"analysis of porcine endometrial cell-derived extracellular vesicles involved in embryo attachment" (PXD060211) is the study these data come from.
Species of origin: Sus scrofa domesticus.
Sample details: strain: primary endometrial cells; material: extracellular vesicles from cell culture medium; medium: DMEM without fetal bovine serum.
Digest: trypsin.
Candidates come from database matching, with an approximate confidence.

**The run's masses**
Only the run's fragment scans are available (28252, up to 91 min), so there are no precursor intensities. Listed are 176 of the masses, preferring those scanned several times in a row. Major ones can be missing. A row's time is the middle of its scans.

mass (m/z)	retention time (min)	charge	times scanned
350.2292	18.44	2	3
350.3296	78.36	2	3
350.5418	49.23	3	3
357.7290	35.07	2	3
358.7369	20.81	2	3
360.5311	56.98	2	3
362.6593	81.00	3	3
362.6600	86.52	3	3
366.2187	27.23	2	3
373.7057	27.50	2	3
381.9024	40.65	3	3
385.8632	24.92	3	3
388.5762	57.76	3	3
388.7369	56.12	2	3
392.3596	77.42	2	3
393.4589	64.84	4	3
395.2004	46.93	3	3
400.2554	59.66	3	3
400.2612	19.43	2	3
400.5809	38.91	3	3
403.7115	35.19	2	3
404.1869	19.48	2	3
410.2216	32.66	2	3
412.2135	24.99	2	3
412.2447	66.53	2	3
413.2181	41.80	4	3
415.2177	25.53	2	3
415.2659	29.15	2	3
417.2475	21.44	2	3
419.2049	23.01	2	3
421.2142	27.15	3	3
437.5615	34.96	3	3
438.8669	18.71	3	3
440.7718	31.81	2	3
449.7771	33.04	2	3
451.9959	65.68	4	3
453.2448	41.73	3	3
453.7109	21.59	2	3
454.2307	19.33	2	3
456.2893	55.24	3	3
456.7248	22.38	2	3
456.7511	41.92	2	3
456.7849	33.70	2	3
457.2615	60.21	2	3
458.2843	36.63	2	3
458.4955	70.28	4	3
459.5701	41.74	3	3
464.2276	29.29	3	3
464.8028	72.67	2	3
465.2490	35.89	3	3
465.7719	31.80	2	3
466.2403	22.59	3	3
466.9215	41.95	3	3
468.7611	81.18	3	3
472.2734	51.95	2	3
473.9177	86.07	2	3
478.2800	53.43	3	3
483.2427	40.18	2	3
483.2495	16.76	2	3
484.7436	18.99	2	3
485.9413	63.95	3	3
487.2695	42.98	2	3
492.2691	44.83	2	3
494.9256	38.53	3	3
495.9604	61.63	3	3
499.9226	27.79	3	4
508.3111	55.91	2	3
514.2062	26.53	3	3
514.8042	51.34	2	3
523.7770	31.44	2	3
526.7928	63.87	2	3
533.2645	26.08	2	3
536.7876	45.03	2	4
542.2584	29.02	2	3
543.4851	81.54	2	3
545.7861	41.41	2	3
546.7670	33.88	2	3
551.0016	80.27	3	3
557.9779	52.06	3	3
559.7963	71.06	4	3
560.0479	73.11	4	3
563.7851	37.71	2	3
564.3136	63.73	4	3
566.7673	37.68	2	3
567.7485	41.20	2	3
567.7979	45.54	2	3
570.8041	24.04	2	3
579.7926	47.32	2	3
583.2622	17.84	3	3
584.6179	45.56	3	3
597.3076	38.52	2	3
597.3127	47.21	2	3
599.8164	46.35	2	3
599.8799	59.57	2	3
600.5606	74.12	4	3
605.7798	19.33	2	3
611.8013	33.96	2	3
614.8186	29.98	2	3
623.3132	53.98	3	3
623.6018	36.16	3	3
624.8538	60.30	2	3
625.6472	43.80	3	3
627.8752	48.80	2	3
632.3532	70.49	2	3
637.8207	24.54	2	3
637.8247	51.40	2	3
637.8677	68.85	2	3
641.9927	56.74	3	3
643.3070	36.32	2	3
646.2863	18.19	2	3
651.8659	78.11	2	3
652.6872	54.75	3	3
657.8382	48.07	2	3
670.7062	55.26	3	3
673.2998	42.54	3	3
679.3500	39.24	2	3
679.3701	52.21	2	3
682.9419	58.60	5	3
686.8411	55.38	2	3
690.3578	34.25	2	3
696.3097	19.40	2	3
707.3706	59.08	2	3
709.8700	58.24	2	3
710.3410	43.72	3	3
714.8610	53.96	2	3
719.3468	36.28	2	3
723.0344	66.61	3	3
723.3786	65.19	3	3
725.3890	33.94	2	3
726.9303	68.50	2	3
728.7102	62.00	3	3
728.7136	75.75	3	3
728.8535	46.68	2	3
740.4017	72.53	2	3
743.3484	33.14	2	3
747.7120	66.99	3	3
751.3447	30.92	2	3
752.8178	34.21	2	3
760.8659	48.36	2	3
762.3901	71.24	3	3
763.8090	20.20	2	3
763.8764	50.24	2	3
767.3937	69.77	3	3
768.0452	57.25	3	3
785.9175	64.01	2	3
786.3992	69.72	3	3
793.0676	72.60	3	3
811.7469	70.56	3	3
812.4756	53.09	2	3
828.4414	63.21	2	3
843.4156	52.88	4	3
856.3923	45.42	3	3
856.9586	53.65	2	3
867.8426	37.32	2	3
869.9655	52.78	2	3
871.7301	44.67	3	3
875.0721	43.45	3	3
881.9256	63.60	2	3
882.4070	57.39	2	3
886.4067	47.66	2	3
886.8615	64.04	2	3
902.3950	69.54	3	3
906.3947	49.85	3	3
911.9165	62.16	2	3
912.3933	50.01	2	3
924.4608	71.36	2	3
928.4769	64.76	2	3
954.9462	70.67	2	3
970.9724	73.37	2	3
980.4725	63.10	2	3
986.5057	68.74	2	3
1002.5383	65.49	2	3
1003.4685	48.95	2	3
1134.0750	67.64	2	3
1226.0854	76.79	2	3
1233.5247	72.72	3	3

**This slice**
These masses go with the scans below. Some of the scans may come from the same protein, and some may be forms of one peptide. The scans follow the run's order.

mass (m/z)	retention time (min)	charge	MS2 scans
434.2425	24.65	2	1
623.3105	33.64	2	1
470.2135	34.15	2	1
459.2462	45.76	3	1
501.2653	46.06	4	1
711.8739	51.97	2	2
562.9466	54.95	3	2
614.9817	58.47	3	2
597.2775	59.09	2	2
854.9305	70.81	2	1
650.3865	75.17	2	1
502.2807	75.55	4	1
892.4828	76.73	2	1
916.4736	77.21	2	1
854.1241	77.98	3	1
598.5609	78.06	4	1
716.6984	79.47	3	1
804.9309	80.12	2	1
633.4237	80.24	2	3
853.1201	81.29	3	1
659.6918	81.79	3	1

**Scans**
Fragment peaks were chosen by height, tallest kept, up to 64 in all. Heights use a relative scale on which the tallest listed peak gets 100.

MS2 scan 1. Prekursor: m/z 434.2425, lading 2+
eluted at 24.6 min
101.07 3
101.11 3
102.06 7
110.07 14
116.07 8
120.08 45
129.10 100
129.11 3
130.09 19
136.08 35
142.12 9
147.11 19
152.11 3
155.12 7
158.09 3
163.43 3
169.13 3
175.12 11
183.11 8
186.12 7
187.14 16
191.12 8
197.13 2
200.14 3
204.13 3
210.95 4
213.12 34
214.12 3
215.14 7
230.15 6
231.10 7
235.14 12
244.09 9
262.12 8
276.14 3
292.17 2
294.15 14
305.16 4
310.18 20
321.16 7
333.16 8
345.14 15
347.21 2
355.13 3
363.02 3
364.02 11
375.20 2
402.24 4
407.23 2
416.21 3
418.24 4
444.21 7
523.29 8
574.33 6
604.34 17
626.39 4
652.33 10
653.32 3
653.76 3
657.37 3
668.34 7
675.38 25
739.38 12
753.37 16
Sequence: KAGGFLM(+15.99)K (0.99)
Fragment matches: 101.11 -> a1, 120.08 -> imm(F), 129.10 -> y1-H2O, 130.09 -> y1-NH3, 147.11 -> y1, 183.11 -> b2-NH3, 200.14 -> b2, 230.15 -> y2-CH4SO, 262.12 -> internal GGF, 276.14 -> y2-H2O, 294.15 -> y2, 333.16 -> internal AGGF, 375.20 -> internal GGFL, 402.24 -> precursor-CH4SO 2+, 407.23 -> y3, 574.33 -> b6, 604.34 -> y6-CH4SO, 657.37 -> b7-CH4SO, 668.34 -> y6, 675.38 -> y7-CH4SO, 739.38 -> y7

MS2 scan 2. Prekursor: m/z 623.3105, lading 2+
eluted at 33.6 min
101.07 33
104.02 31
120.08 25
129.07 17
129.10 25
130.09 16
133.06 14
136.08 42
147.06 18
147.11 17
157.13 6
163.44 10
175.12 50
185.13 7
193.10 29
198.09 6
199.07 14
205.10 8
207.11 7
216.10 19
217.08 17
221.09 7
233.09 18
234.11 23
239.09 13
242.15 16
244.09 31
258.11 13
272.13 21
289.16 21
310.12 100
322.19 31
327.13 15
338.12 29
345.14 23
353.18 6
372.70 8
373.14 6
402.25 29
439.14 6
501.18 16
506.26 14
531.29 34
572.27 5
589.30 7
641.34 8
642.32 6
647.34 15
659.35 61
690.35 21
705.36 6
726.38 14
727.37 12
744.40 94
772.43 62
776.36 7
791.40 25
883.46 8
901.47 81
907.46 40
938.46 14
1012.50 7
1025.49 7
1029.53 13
Sequence: ENTQIEELNR (0.99)
Fragment matches: 101.07 -> imm(Q), 175.12 -> y1, 216.10 -> a2, 244.09 -> b2, 272.13 -> y2-NH3, 289.16 -> y2, 327.13 -> b3-H2O, 345.14 -> b3, 402.25 -> y3, 531.29 -> y4, 642.32 -> y5-H2O, 883.46 -> y7-H2O, 901.47 -> y7

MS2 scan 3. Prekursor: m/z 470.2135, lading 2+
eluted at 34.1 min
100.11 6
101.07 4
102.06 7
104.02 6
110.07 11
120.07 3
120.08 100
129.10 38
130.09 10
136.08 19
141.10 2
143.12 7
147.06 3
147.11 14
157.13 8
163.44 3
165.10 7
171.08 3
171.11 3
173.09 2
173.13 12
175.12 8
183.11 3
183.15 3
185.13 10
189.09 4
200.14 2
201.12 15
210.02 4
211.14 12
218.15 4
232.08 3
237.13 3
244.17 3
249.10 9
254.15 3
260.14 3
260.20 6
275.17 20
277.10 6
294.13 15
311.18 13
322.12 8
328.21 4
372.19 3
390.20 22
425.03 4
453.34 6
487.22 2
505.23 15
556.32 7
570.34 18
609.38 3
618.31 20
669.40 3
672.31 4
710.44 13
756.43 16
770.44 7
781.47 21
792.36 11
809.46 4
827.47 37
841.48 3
Sequence: FC[+71.0371]LDN[+0.9840]GAK (0.90)
Fragment matches: 120.08 -> imm(F), 129.10 -> y1-H2O, 130.09 -> y1-NH3, 147.11 -> y1, 200.14 -> y2-H2O, 201.12 -> y2-NH3, 218.15 -> y2, 275.17 -> y3, 294.13 -> a2, 322.12 -> b2, 372.19 -> y4-H2O, 390.20 -> y4, 487.22 -> y5-H2O, 505.23 -> y5, 618.31 -> y6, 792.36 -> y7

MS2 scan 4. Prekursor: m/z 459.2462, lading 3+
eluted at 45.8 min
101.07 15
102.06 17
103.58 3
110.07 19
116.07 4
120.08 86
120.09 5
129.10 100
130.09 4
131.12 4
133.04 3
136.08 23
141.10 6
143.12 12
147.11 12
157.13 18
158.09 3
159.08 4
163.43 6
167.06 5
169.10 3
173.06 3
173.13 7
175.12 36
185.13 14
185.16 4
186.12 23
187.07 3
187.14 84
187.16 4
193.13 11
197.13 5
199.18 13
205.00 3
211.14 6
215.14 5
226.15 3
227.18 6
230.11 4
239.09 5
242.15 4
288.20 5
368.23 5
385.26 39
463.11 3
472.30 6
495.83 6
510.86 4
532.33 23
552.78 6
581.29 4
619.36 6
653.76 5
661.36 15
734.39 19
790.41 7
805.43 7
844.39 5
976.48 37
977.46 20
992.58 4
Sequence: TLGKGEEEFPLR (0.99)
Fragment matches: 102.06 -> imm(E), 120.08 -> imm(F), 158.09 -> y1-NH3, 175.12 -> y1, 186.12 -> internal GK, 187.07 -> internal GE, 187.14 -> a2, 193.13 -> y3 2+, 197.13 -> b2-H2O, 211.14 -> internal PL, 215.14 -> b2, 288.20 -> y2, 368.23 -> y3-NH3, 385.26 -> y3, 532.33 -> y4, 552.78 -> y9 2+, 581.29 -> y10 2+, 661.36 -> y5, 790.41 -> y6, 844.39 -> b8, 976.48 -> y8

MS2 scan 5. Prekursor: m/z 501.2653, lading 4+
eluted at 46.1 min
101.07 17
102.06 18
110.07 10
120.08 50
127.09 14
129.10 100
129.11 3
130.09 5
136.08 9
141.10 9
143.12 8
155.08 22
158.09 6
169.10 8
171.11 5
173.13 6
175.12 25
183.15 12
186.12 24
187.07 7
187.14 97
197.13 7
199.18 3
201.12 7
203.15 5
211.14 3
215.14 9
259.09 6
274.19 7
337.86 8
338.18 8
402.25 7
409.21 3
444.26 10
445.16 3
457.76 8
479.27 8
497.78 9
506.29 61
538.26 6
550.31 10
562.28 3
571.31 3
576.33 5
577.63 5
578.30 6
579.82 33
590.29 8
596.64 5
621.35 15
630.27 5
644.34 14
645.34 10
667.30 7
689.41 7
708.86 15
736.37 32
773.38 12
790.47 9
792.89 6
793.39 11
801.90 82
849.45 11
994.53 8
Relative to scan 4, the neutral mass is about 626.32 Da heavier. Shared peaks include scan 4's b2 and y1. Shifted by that mass, divided by the ion's charge: that scan's y3 2+ to 506.29 (y8 2+ here).
Sequence: TLGKGEEEFPLRNEQVR (0.99)
Fragment matches: 101.07 -> imm(Q), 102.06 -> imm(E), 120.08 -> imm(F), 129.11 -> imm(R), 143.12 -> internal LG-CO, 158.09 -> y1-NH3, 171.11 -> internal LG, 175.12 -> y1, 183.15 -> internal PL-CO, 186.12 -> internal GK, 187.07 -> internal GE, 187.14 -> a2, 197.13 -> b2-H2O, 211.14 -> internal PL, 215.14 -> b2, 259.09 -> internal EE, 274.19 -> y2, 337.86 -> y8 3+, 402.25 -> y3, 445.16 -> internal GEEE, 457.76 -> y7 2+, 497.78 -> y8-NH3 2+, 506.29 -> y8 2+, 571.31 -> y9-NH3 2+, 577.63 -> y14 3+, 579.82 -> y9 2+, 596.64 -> y15 3+, 644.34 -> y10 2+, 708.86 -> y11 2+, 736.37 -> b13 2+, 773.38 -> y12 2+, 792.89 -> y13-H2O 2+, 793.39 -> y13-H2O 2+ 13C, 801.90 -> y13 2+

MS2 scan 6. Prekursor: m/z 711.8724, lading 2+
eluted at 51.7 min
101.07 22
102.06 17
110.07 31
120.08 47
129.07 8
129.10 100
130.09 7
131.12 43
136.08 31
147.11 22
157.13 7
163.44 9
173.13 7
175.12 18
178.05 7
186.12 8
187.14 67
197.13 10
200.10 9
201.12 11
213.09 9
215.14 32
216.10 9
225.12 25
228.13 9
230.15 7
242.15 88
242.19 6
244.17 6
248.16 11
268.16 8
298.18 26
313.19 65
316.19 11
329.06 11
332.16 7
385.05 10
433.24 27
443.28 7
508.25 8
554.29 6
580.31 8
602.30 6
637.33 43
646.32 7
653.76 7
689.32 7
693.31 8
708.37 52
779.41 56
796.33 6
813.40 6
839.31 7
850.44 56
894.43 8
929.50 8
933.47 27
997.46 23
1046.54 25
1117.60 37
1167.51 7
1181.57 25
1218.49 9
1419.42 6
Sequence: IQALM(+15.99)AAAGFGQTK (0.99)
Fragment matches: 101.07 -> imm(Q), 120.08 -> imm(F), 129.07 -> internal AG, 129.10 -> y1-H2O, 130.09 -> y1-NH3, 147.11 -> y1, 200.10 -> internal QA, 225.12 -> b2-NH3, 230.15 -> y2-H2O, 242.15 -> b2, 248.16 -> y2, 313.19 -> b3, 332.16 -> internal ALM(+15.99), 433.24 -> y4, 580.31 -> y5, 637.33 -> y6, 646.32 -> y13-H2O 2+, 708.37 -> y7, 779.41 -> y8, 850.44 -> y9, 1117.60 -> y12-CH4SO

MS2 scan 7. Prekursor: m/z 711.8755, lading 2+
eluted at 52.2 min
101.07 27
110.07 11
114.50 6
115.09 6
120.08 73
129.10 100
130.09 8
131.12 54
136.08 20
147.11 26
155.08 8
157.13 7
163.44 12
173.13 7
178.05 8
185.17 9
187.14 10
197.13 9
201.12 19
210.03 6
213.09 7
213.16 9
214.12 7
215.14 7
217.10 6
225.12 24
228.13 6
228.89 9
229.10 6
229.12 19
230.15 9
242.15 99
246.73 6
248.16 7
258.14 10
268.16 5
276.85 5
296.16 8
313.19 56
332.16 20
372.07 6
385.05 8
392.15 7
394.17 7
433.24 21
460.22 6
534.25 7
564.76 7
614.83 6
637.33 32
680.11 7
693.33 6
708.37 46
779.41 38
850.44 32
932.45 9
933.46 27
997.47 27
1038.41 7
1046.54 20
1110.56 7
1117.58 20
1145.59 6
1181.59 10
The same precursor as scan 6. Shared peaks include that scan's b3, y1, y2, y4, y6, y7, y8 and y9.
Sequence: IQALM(+15.99)AAAGFGQTK (0.99)
Fragment matches: 101.07 -> imm(Q), 120.08 -> imm(F), 129.10 -> y1-H2O, 130.09 -> y1-NH3, 147.11 -> y1, 214.12 -> internal AAA, 225.12 -> b2-NH3, 230.15 -> y2-H2O, 242.15 -> b2, 248.16 -> y2, 296.16 -> b3-NH3, 313.19 -> b3, 332.16 -> internal ALM(+15.99), 433.24 -> y4, 460.22 -> internal QALM(+15.99), 637.33 -> y6, 708.37 -> y7, 779.41 -> y8, 850.44 -> y9, 997.47 -> y10, 1110.56 -> y11, 1181.59 -> y12

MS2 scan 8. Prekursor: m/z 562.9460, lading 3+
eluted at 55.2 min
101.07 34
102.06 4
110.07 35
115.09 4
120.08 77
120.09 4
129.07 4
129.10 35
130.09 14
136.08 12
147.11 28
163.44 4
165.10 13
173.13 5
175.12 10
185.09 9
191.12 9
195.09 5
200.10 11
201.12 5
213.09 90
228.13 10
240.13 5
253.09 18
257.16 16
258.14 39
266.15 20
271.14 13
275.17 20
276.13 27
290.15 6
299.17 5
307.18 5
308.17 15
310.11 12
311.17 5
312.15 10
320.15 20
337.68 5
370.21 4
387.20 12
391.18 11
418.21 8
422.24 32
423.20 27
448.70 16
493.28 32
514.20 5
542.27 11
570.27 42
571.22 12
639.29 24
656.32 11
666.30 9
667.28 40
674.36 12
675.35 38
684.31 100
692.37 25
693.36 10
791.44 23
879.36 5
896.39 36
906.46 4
Sequence: LGHDFNPDVQAAFQK (0.99)
Fragment matches: 101.07 -> imm(Q), 110.07 -> imm(H), 120.08 -> imm(F), 129.10 -> y1-H2O, 130.09 -> y1-NH3, 147.11 -> y1, 185.09 -> internal PD-CO, 195.09 -> internal GH, 200.10 -> internal QA, 213.09 -> internal PD, 228.13 -> internal VQ, 253.09 -> internal HD, 257.16 -> y2-H2O, 258.14 -> y2-NH3, 271.14 -> internal QAA, 275.17 -> y2, 276.13 -> internal FQ, 290.15 -> internal AAF, 299.17 -> internal VQA, 308.17 -> b3, 310.11 -> internal GHD, 312.15 -> internal PDV, 370.21 -> internal VQAA, 391.18 -> b7 2+, 418.21 -> internal QAAF, 422.24 -> y3, 423.20 -> b4, 448.70 -> b8 2+, 493.28 -> y4, 514.20 -> internal HDFN, 542.27 -> a5, 570.27 -> b5, 656.32 -> a6, 666.30 -> b6-H2O, 667.28 -> b6-NH3, 675.35 -> y6-NH3, 684.31 -> b6, 692.37 -> y6, 791.44 -> y7, 879.36 -> b8-NH3, 896.39 -> b8, 906.46 -> y8

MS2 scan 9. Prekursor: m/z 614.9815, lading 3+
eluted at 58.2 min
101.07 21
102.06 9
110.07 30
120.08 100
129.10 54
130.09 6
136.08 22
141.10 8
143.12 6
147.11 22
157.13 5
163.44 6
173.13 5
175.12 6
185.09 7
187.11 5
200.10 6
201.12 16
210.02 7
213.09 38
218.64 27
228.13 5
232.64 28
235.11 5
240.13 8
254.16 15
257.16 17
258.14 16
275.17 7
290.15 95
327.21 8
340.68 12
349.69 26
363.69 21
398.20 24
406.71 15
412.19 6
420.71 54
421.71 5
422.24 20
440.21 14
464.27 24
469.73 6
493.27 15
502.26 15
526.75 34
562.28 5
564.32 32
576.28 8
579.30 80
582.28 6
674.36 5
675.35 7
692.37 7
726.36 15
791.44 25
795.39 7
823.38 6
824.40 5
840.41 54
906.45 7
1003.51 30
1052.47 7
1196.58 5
Compared with scan 8, this peptide measures about 156.11 Da heavier. Shared peaks include that scan's y1, y2, y3, y4, y6, y7 and y8. Moved by the same mass: scan 8's b3 to 464.27 (b4 here), b4 to 579.30 (b5 here), b5 to 726.36 (b6 here), b6 to 840.41 (b7 here), b8 to 1052.47 (b9 here).
Sequence: RLGHDFNPDVQAAFQK (0.99)
Fragment matches: 101.07 -> imm(Q), 110.07 -> imm(H), 120.08 -> imm(F), 129.10 -> y1-H2O, 130.09 -> y1-NH3, 147.11 -> y1, 185.09 -> internal PD-CO, 200.10 -> internal QA, 213.09 -> internal PD, 228.13 -> internal VQ, 232.64 -> b4 2+, 257.16 -> y2-H2O, 258.14 -> y2-NH3, 275.17 -> y2, 290.15 -> b5 2+, 327.21 -> b3, 363.69 -> b6 2+, 412.19 -> b7-NH3 2+, 420.71 -> b7 2+, 422.24 -> y3, 440.21 -> internal PDVQ, 464.27 -> b4, 493.27 -> y4, 502.26 -> y9 2+, 526.75 -> b9 2+, 564.32 -> y5, 576.28 -> b10 2+, 579.30 -> b5, 582.28 -> internal PDVQAA, 675.35 -> y6-NH3, 692.37 -> y6, 726.36 -> b6, 791.44 -> y7, 823.38 -> b7-NH3, 840.41 -> b7, 906.45 -> y8, 1003.51 -> y9, 1052.47 -> b9

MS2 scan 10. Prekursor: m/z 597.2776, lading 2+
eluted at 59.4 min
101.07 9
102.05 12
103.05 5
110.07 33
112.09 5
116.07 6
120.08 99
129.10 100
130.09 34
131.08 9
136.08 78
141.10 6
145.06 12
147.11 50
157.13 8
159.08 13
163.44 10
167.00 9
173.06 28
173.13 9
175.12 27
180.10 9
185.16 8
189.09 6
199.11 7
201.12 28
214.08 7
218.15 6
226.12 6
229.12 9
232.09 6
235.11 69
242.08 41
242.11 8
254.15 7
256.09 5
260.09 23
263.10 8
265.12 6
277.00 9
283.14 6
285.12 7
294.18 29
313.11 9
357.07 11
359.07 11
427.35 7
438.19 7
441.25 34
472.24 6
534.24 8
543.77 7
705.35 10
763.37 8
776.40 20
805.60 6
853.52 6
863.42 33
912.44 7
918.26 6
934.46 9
Sequence: DGSASATYFFK (0.99)
Fragment matches: 120.08 -> imm(F), 129.10 -> y1-H2O, 130.09 -> y1-NH3, 131.08 -> internal SA-CO, 136.08 -> imm(Y), 145.06 -> a2, 147.11 -> y1, 159.08 -> internal SA, 173.06 -> b2, 232.09 -> a3, 242.08 -> b3-H2O, 260.09 -> b3, 265.12 -> internal TY, 294.18 -> y2, 313.11 -> b4-H2O, 441.25 -> y3, 705.35 -> y5, 776.40 -> y6, 863.42 -> y7, 934.46 -> y8

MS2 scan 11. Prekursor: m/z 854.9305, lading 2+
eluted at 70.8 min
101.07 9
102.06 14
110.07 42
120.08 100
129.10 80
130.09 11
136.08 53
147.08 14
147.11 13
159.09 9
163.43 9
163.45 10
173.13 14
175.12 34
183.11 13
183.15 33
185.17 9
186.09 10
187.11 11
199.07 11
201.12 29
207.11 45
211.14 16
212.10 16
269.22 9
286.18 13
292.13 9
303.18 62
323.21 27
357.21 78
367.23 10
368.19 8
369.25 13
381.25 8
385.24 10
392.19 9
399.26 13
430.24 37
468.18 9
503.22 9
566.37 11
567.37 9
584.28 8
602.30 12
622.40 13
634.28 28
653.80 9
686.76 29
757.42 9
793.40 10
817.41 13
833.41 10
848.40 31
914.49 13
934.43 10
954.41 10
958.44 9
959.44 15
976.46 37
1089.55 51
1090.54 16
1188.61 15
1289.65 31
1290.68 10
Sequence: SFGGATVLQTLSEDQR (0.99)
Fragment matches: 101.07 -> imm(Q), 102.06 -> imm(E), 120.08 -> imm(F), 175.12 -> y1, 186.09 -> internal GGA, 207.11 -> a2, 292.13 -> b3, 303.18 -> y2, 385.24 -> internal ATVL, 503.22 -> b6-H2O, 602.30 -> b7-H2O, 634.28 -> y5, 848.40 -> y7, 958.44 -> y8-H2O, 959.44 -> y8-NH3, 976.46 -> y8, 1089.55 -> y9, 1188.61 -> y10, 1289.65 -> y11

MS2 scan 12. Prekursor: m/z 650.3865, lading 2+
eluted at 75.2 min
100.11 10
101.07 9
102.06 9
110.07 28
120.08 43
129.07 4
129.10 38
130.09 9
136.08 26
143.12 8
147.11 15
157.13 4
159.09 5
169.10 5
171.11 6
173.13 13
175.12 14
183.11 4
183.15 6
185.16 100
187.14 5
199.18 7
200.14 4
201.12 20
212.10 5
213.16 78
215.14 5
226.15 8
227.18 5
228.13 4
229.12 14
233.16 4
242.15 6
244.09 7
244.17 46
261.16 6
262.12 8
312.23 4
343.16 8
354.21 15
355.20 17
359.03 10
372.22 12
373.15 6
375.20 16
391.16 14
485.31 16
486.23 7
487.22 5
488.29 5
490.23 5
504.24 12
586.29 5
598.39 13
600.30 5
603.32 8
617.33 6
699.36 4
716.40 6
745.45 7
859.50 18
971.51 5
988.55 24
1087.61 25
Sequence: VLVENFLLQPK (0.99)
Fragment matches: 101.07 -> imm(Q), 102.06 -> imm(E), 120.08 -> imm(F), 129.10 -> y1-H2O, 130.09 -> y1-NH3, 147.11 -> y1, 185.16 -> a2, 199.18 -> internal LL-CO, 201.12 -> internal VE-CO, 213.16 -> b2, 226.15 -> y2-H2O, 227.18 -> internal LL, 229.12 -> internal VE, 233.16 -> internal FL-CO, 242.15 -> internal LQ, 244.09 -> internal EN, 244.17 -> y2, 261.16 -> internal FL, 262.12 -> internal NF, 312.23 -> b3, 343.16 -> internal VEN, 354.21 -> y3-H2O, 355.20 -> y3-NH3, 372.22 -> y3, 373.15 -> internal ENF-H2O, 375.20 -> internal NFL, 391.16 -> internal ENF, 485.31 -> y4, 488.29 -> internal NFLL, 490.23 -> internal VENF, 504.24 -> internal ENFL, 598.39 -> y5, 859.50 -> y7, 971.51 -> y8-NH3, 988.55 -> y8, 1087.61 -> y9

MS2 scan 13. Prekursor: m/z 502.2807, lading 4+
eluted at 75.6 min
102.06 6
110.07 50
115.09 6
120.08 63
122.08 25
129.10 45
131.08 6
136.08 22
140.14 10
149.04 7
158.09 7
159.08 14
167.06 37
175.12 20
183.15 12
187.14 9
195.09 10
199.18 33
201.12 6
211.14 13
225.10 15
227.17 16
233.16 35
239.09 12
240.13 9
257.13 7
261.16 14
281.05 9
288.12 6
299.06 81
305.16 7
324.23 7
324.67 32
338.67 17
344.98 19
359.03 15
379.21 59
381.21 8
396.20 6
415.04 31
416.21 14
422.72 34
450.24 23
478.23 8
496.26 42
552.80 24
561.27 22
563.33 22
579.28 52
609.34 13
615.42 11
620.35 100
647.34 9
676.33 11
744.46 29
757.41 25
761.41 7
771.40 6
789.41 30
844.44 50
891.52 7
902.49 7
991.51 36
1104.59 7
Sequence: TGEKYPLIIFSHGLGAFR (0.90)
Fragment matches: 102.06 -> imm(E), 110.07 -> imm(H), 120.08 -> imm(F), 131.08 -> a2, 136.08 -> imm(Y), 158.09 -> y1-NH3, 159.08 -> b2, 175.12 -> y1, 183.15 -> internal PL-CO, 195.09 -> internal HG, 199.18 -> internal LI-CO, 211.14 -> internal PL, 225.10 -> internal SH, 227.17 -> internal LI, 233.16 -> internal IF-CO, 261.16 -> internal IF, 288.12 -> b3, 305.16 -> y2-NH3, 324.23 -> internal PLI, 338.67 -> b6 2+, 379.21 -> y7 2+, 416.21 -> b4, 422.72 -> y8 2+, 450.24 -> y4, 496.26 -> y9 2+, 552.80 -> y10 2+, 561.27 -> b5-H2O, 563.33 -> y5, 579.28 -> b5, 609.34 -> y11 2+, 620.35 -> y6, 676.33 -> b6, 757.41 -> y7, 761.41 -> a7, 771.40 -> b7-H2O, 789.41 -> b7, 844.44 -> y8, 902.49 -> b8, 991.51 -> y9, 1104.59 -> y10

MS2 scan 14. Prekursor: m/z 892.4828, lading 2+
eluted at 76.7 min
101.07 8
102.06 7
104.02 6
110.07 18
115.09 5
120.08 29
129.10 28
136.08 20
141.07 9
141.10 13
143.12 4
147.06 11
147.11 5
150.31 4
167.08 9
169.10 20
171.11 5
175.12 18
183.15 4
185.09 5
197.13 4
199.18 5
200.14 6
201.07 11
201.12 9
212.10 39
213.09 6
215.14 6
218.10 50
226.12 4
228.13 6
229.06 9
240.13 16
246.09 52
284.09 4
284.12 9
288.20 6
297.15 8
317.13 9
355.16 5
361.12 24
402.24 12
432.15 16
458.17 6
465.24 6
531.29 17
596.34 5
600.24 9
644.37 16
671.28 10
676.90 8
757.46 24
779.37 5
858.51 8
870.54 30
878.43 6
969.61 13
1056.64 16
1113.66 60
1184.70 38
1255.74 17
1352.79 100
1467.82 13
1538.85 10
Sequence: AC[+71.0371]ADPAAGSVILLENLR (0.90)
Fragment matches: 102.06 -> imm(E), 141.10 -> internal PA-CO, 169.10 -> internal PA, 175.12 -> y1, 185.09 -> internal DP-CO, 200.14 -> internal NL-CO, 213.09 -> internal DP, 218.10 -> a2, 228.13 -> internal NL, 240.13 -> internal PAA, 246.09 -> b2, 284.12 -> internal ADP, 288.20 -> y2, 297.15 -> internal PAAG, 317.13 -> b3, 355.16 -> internal ADPA, 361.12 -> internal C[+71.0371]AD, 402.24 -> y3, 432.15 -> b4, 458.17 -> internal C[+71.0371]ADP, 531.29 -> y4, 600.24 -> b6, 644.37 -> y5, 671.28 -> b7, 676.90 -> y13 2+, 757.46 -> y6, 870.54 -> y7, 969.61 -> y8, 1056.64 -> y9, 1113.66 -> y10, 1184.70 -> y11, 1255.74 -> y12, 1352.79 -> y13, 1467.82 -> y14, 1538.85 -> y15

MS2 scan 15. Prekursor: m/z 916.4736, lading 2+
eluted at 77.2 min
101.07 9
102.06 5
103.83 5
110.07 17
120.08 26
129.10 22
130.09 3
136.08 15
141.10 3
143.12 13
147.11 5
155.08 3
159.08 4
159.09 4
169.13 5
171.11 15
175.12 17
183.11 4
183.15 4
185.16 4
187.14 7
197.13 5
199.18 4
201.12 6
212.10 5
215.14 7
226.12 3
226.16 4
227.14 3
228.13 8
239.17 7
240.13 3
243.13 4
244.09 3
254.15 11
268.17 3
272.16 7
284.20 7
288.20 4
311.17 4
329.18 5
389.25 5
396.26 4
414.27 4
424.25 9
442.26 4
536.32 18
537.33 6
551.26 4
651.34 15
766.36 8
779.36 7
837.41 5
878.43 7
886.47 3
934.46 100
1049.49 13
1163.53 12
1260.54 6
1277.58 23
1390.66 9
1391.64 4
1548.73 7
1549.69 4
Sequence: GLLGTLNNDPADDFTLR (0.90)
Fragment matches: 120.08 -> imm(F), 143.12 -> a2, 159.08 -> internal GT, 171.11 -> b2, 175.12 -> y1, 187.14 -> internal TL-CO, 197.13 -> internal TL-H2O, 215.14 -> internal TL, 228.13 -> internal LN, 254.15 -> internal LGT-H2O, 272.16 -> internal LGT, 284.20 -> b3, 288.20 -> y2, 311.17 -> internal TLN-H2O, 329.18 -> internal TLN, 389.25 -> y3, 414.27 -> a5, 424.25 -> b5-H2O, 442.26 -> b5, 536.32 -> y4, 651.34 -> y5, 766.36 -> y6, 837.41 -> y7, 934.46 -> y8, 1049.49 -> y9, 1163.53 -> y10, 1260.54 -> y11-NH3, 1277.58 -> y11, 1390.66 -> y12, 1548.73 -> y14

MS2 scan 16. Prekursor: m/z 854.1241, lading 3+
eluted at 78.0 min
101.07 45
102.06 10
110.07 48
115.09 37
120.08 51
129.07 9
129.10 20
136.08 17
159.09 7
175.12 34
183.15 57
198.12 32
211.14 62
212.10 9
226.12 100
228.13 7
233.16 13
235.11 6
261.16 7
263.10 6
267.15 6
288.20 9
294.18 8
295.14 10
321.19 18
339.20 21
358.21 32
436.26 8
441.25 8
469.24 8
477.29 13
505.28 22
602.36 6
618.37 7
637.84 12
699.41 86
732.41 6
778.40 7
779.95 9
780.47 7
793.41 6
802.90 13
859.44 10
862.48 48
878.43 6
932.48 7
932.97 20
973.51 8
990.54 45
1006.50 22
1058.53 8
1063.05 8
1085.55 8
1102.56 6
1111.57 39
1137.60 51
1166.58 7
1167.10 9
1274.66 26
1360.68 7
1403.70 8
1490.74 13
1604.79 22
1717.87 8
Sequence: IPQPLFFINSEHFQYPSNILR (0.90)
Fragment matches: 101.07 -> imm(Q), 102.06 -> imm(E), 110.07 -> imm(H), 120.08 -> imm(F), 136.08 -> imm(Y), 175.12 -> y1, 183.15 -> a2, 198.12 -> internal PQ-CO, 211.14 -> b2, 226.12 -> internal PQ, 228.13 -> internal IN, 233.16 -> internal LF-CO, 261.16 -> internal LF, 267.15 -> internal FF-CO, 288.20 -> y2, 295.14 -> internal FF, 321.19 -> b3-H2O, 339.20 -> b3, 358.21 -> internal PLF, 436.26 -> b4, 505.28 -> internal PLFF, 602.36 -> y5, 637.84 -> y10 2+, 699.41 -> y6, 732.41 -> internal PLFFIN, 802.90 -> y13 2+, 859.44 -> y14 2+, 862.48 -> y7, 932.97 -> y15 2+, 973.51 -> y8-NH3, 990.54 -> y8, 1006.50 -> y16 2+, 1063.05 -> y17 2+, 1102.56 -> y18-H2O 2+, 1111.57 -> y18 2+, 1137.60 -> y9, 1167.10 -> y19-NH3 2+, 1274.66 -> y10, 1403.70 -> y11, 1490.74 -> y12, 1604.79 -> y13, 1717.87 -> y14

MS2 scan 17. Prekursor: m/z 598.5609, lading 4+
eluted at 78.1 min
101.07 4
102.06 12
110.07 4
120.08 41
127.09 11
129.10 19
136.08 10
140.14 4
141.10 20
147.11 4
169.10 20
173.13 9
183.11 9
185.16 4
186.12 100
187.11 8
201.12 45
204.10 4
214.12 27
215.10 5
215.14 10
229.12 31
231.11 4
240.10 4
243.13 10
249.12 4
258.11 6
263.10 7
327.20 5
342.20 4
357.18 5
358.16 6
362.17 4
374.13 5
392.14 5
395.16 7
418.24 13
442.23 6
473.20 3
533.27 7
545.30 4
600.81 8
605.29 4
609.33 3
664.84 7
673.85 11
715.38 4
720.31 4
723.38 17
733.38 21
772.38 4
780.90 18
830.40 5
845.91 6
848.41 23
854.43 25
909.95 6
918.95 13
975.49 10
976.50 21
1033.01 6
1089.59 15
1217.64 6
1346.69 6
Sequence: NVLDLEFDVEQLKDSIDRDK (0.90)
Fragment matches: 101.07 -> imm(Q), 102.06 -> imm(E), 120.08 -> imm(F), 129.10 -> y1-H2O, 147.11 -> y1, 173.13 -> internal SI-CO, 183.11 -> internal SI-H2O, 186.12 -> a2, 187.11 -> internal DV-CO, 201.12 -> internal SI, 214.12 -> b2, 215.10 -> internal DV, 215.14 -> internal LE-CO, 229.12 -> internal LD, 240.10 -> internal EQ-H2O, 243.13 -> internal LE, 258.11 -> internal EQ, 263.10 -> internal FD, 327.20 -> b3, 342.20 -> internal LDL, 357.18 -> internal VEQ, 358.16 -> internal DLE, 362.17 -> internal FDV, 374.13 -> internal EFD-H2O, 392.14 -> internal EFD, 418.24 -> y3, 442.23 -> b4, 533.27 -> y4, 545.30 -> y9 2+, 600.81 -> y10-NH3 2+, 609.33 -> y10 2+, 664.84 -> y11-H2O 2+, 673.85 -> y11 2+, 715.38 -> y6-H2O, 723.38 -> y12 2+, 733.38 -> y6, 772.38 -> y13-NH3 2+, 780.90 -> y13 2+, 830.40 -> y7-H2O, 845.91 -> y14-NH3 2+, 848.41 -> y7, 854.43 -> y14 2+, 909.95 -> y15-H2O 2+, 918.95 -> y15 2+, 975.49 -> y16 2+, 976.50 -> y8, 1033.01 -> y17 2+, 1089.59 -> y9, 1217.64 -> y10, 1346.69 -> y11

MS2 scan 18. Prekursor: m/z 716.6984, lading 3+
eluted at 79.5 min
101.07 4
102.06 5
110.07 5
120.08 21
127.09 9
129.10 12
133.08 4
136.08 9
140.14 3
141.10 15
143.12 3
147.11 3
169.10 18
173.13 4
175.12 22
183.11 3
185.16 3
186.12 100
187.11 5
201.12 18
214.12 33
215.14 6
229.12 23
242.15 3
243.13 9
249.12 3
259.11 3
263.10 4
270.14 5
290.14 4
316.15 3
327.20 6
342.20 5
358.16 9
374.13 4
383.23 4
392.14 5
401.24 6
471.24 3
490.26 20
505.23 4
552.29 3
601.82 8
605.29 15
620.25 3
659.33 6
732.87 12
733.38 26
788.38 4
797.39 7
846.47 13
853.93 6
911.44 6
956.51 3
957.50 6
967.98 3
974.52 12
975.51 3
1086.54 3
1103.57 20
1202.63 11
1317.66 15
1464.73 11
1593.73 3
Against scan 17, this peptide measures about 243.14 Da lighter. Shared peaks include that scan's b2 and b3. Moved by the same mass, divided by the ion's charge: that scan's y8 to 733.38 (y6 here), y10 to 974.52 (y8 here), y11 to 1103.57 (y9 here), y11 2+ to 552.29 (y9 2+ here), y12 2+ to 601.82 (y10 2+ here).
Sequence: NVLDLEFDVEQLKDSIDR (0.99)
Fragment matches: 101.07 -> imm(Q), 102.06 -> imm(E), 120.08 -> imm(F), 173.13 -> internal SI-CO, 175.12 -> y1, 183.11 -> internal SI-H2O, 186.12 -> a2, 201.12 -> internal SI, 214.12 -> b2, 215.14 -> internal LE-CO, 229.12 -> internal LD, 242.15 -> internal QL, 243.13 -> internal LE, 263.10 -> internal FD, 290.14 -> y2, 316.15 -> internal DSI, 327.20 -> b3, 342.20 -> internal LDL, 358.16 -> internal DLE, 374.13 -> internal EFD-H2O, 392.14 -> internal EFD, 471.24 -> internal LDLE, 490.26 -> y4, 505.23 -> internal DLEF, 552.29 -> y9 2+, 601.82 -> y10 2+, 605.29 -> y5, 659.33 -> y11 2+, 732.87 -> y12 2+, 733.38 -> y6, 788.38 -> y13-H2O 2+, 797.39 -> y13 2+, 846.47 -> y7, 853.93 -> y14 2+, 911.44 -> y15 2+, 956.51 -> y8-H2O, 957.50 -> y8-NH3, 967.98 -> y16 2+, 974.52 -> y8, 1086.54 -> y9-NH3, 1103.57 -> y9, 1202.63 -> y10, 1317.66 -> y11, 1464.73 -> y12

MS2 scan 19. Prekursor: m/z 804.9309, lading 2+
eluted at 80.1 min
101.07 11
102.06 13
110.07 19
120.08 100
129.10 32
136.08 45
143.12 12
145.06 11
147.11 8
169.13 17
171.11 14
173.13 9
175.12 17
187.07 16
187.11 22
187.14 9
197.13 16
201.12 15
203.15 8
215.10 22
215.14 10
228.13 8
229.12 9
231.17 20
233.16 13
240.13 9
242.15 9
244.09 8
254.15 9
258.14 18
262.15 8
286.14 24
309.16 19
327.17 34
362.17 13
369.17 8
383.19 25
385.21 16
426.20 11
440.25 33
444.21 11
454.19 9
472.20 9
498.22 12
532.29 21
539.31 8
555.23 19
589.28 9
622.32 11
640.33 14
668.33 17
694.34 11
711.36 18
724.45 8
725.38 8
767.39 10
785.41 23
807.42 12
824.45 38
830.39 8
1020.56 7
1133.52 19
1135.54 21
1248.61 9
Sequence: VGLDPTQLPVGEN(+0.98)GIV (0.80); another sequence or form (0.20)
Fragment matches: 101.07 -> imm(Q), 102.06 -> imm(E), 129.10 -> a2, 231.17 -> y2, 385.21 -> b4, 589.28 -> y6, 694.34 -> b7-NH3, 711.36 -> b7, 767.39 -> y8-H2O, 785.41 -> y8, 807.42 -> b8-NH3, 824.45 -> b8, 1020.56 -> b10

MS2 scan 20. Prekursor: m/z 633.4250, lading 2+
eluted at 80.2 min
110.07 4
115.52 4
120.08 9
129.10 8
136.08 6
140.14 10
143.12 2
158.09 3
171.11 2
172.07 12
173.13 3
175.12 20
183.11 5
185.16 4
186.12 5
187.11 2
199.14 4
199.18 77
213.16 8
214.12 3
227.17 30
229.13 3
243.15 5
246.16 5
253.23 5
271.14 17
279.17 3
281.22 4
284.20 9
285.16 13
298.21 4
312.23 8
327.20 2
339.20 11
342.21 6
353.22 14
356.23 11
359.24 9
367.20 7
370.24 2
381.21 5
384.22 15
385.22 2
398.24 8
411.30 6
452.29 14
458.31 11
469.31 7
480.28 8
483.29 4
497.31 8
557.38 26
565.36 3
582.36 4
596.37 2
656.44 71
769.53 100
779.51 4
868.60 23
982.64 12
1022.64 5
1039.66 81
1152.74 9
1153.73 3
Sequence: LLGNVLVVVLAR (0.45); LLGNVIVVVLAR (0.45)
Mass alone cannot separate the I and L versions.
Fragment matches under the best match: 143.12 -> internal LG-CO, 158.09 -> y1-NH3, 171.11 -> internal LG, 172.07 -> internal GN, 175.12 -> y1, 185.16 -> internal VL-CO, 186.12 -> internal NV-CO, 199.14 -> internal VV, 199.18 -> a2, 213.16 -> internal VL, 214.12 -> internal NV, 227.17 -> b2, 229.13 -> y2-NH3, 246.16 -> y2, 271.14 -> internal GNV, 284.20 -> b3, 285.16 -> internal LGN, 298.21 -> internal VVV, 312.23 -> internal VLV, 327.20 -> internal NVL, 342.21 -> y3-NH3, 359.24 -> y3, 370.24 -> a4, 381.21 -> b4-NH3, 384.22 -> internal LGNV, 398.24 -> b4, 411.30 -> internal VLVV, 458.31 -> y4, 469.31 -> a5, 480.28 -> b5-NH3, 497.31 -> b5, 557.38 -> y5, 656.44 -> y6, 769.53 -> y7, 868.60 -> y8, 982.64 -> y9, 1022.64 -> y10-NH3, 1039.66 -> y10, 1152.74 -> y11

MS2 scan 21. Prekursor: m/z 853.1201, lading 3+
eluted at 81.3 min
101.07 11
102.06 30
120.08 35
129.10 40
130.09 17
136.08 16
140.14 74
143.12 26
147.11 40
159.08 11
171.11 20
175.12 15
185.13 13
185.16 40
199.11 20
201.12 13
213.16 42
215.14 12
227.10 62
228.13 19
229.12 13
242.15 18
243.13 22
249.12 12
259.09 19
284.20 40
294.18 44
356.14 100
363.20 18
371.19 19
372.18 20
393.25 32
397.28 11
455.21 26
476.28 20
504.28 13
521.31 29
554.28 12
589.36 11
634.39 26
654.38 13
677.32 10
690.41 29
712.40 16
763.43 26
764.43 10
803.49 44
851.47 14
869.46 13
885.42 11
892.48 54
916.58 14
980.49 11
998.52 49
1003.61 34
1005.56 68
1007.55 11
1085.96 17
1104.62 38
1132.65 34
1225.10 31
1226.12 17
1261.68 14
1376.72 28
Sequence: VIALQEGSAEPEEVVLEELQVFK selected as M+1 (0.99)
Fragment matches: 101.07 -> imm(Q), 102.06 -> imm(E), 120.08 -> imm(F), 129.10 -> y1-H2O, 130.09 -> y1-NH3, 147.11 -> y1, 185.16 -> a2, 213.16 -> b2, 284.20 -> b3, 294.18 -> y2, 356.14 -> internal EPE, 371.19 -> internal LQE, 372.18 -> internal LEE, 393.25 -> y3, 397.28 -> b4, 455.21 -> internal PEEV, 504.28 -> y4-NH3, 521.31 -> y4, 554.28 -> internal PEEVV, 634.39 -> y5, 654.38 -> b6, 763.43 -> y6, 892.48 -> y7, 998.52 -> b10, 1005.56 -> y8, 1104.62 -> y9

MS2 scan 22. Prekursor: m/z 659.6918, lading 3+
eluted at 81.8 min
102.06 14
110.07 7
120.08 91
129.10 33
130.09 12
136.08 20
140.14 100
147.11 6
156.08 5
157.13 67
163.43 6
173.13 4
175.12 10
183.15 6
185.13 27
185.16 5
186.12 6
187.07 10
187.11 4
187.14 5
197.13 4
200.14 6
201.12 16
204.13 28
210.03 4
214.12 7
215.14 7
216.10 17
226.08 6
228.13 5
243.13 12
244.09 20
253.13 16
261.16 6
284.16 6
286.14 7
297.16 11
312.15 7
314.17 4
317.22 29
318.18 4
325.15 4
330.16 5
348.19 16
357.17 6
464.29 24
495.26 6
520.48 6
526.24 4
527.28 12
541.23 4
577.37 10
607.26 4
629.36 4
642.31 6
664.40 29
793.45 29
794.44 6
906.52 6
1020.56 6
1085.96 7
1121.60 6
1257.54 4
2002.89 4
Sequence: AIENVDTLTNLESLFLGK (0.99)
Fragment matches: 102.06 -> imm(E), 120.08 -> imm(F), 129.10 -> y1-H2O, 130.09 -> y1-NH3, 147.11 -> y1, 157.13 -> a2, 173.13 -> internal SL-CO, 185.13 -> b2, 186.12 -> y2-H2O, 187.11 -> y2-NH3, 187.14 -> internal TL-CO, 197.13 -> internal TL-H2O, 200.14 -> internal NL-CO, 201.12 -> internal SL, 204.13 -> y2, 214.12 -> internal NV, 215.14 -> internal TL, 216.10 -> internal TN, 226.08 -> internal EN-H2O, 228.13 -> internal NL, 243.13 -> internal IE, 244.09 -> internal EN, 261.16 -> internal LF, 312.15 -> internal DTL-H2O, 314.17 -> b3, 317.22 -> y3, 318.18 -> internal FLG, 330.16 -> internal DTL, 348.19 -> internal SLF, 357.17 -> internal IEN, 464.29 -> y4, 527.28 -> b5, 577.37 -> y5, 642.31 -> b6, 664.40 -> y6, 793.45 -> y7, 906.52 -> y8, 1020.56 -> y9, 1121.60 -> y10

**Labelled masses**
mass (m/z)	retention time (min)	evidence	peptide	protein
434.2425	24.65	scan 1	KAGGFLM(+15.99)K	PGK1
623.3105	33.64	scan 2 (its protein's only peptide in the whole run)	ENTQIEELNR	FYCO1 (rests on one peptide)
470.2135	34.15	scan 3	FC[+71.0371]LDN[+0.9840]GAK	PGK1
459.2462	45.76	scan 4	TLGKGEEEFPLR	PLA2G7
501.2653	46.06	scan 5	TLGKGEEEFPLRNEQVR	PLA2G7
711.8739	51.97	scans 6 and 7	IQALM(+15.99)AAAGFGQTK	PLA2G7
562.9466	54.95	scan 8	LGHDFNPDVQAAFQK	HBB (or a close relative)
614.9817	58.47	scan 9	RLGHDFNPDVQAAFQK	HBB (or a close relative)
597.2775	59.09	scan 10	DGSASATYFFK	PLA2G7
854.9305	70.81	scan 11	SFGGATVLQTLSEDQR	PLA2G7
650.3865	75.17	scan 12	VLVENFLLQPK	SUSD2
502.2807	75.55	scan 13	TGEKYPLIIFSHGLGAFR	PLA2G7
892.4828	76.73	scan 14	AC[+71.0371]ADPAAGSVILLENLR	PGK1
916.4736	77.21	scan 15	GLLGTLNNDPADDFTLR	SUSD2
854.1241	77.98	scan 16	IPQPLFFINSEHFQYPSNILR	PLA2G7
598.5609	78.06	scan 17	NVLDLEFDVEQLKDSIDRDK	PLA2G7
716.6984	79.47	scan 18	NVLDLEFDVEQLKDSIDR	PLA2G7
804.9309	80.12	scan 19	VGLDPTQLPVGEN(+0.98)GIV (uncertain)	APIP, if the peptide is right
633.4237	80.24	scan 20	LLGNVLVVVLAR (I or L uncertain)	HBB (or a close relative)
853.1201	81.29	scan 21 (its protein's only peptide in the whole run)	VIALQEGSAEPEEVVLEELQVFK selected as M+1	Semaphorin-3G (A0A480F0Y7) (rests on one peptide)
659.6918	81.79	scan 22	AIENVDTLTNLESLFLGK	Protein phosphatase 1 regulatory subunit 7 (A0A8D1WKB8)

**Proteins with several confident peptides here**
- Scans 1, 3 and 14: 3 peptides of Phosphoglycerate kinase 1 (PGK1, Q7SIB7). These scans cover residues 49-56, 107-123 and 184-191 of its 417 residues.
- Scans 4, 5, 6, 7, 10, 11, 13, 16, 17 and 18: 9 peptides of Platelet-activating factor acetylhydrolase (PLA2G7, A0A0B8RVL5). These scans cover residues 42-55, 140-157, 181-191, 208-224, 248-267, 274-289 and 311-331 of its 436 residues.
- Scans 8, 9 and 20: 3 peptides of Hemoglobin subunit beta (HBB, P02067). These scans cover residues 106-133 of its 147 residues. 2 of the peptides could also come from a close relative.
- Scans 12 and 15: 2 peptides of Sushi domain containing 2 (SUSD2, A0A4X1V3R3). These scans cover residues 615-631 and 667-677 of its 843 residues.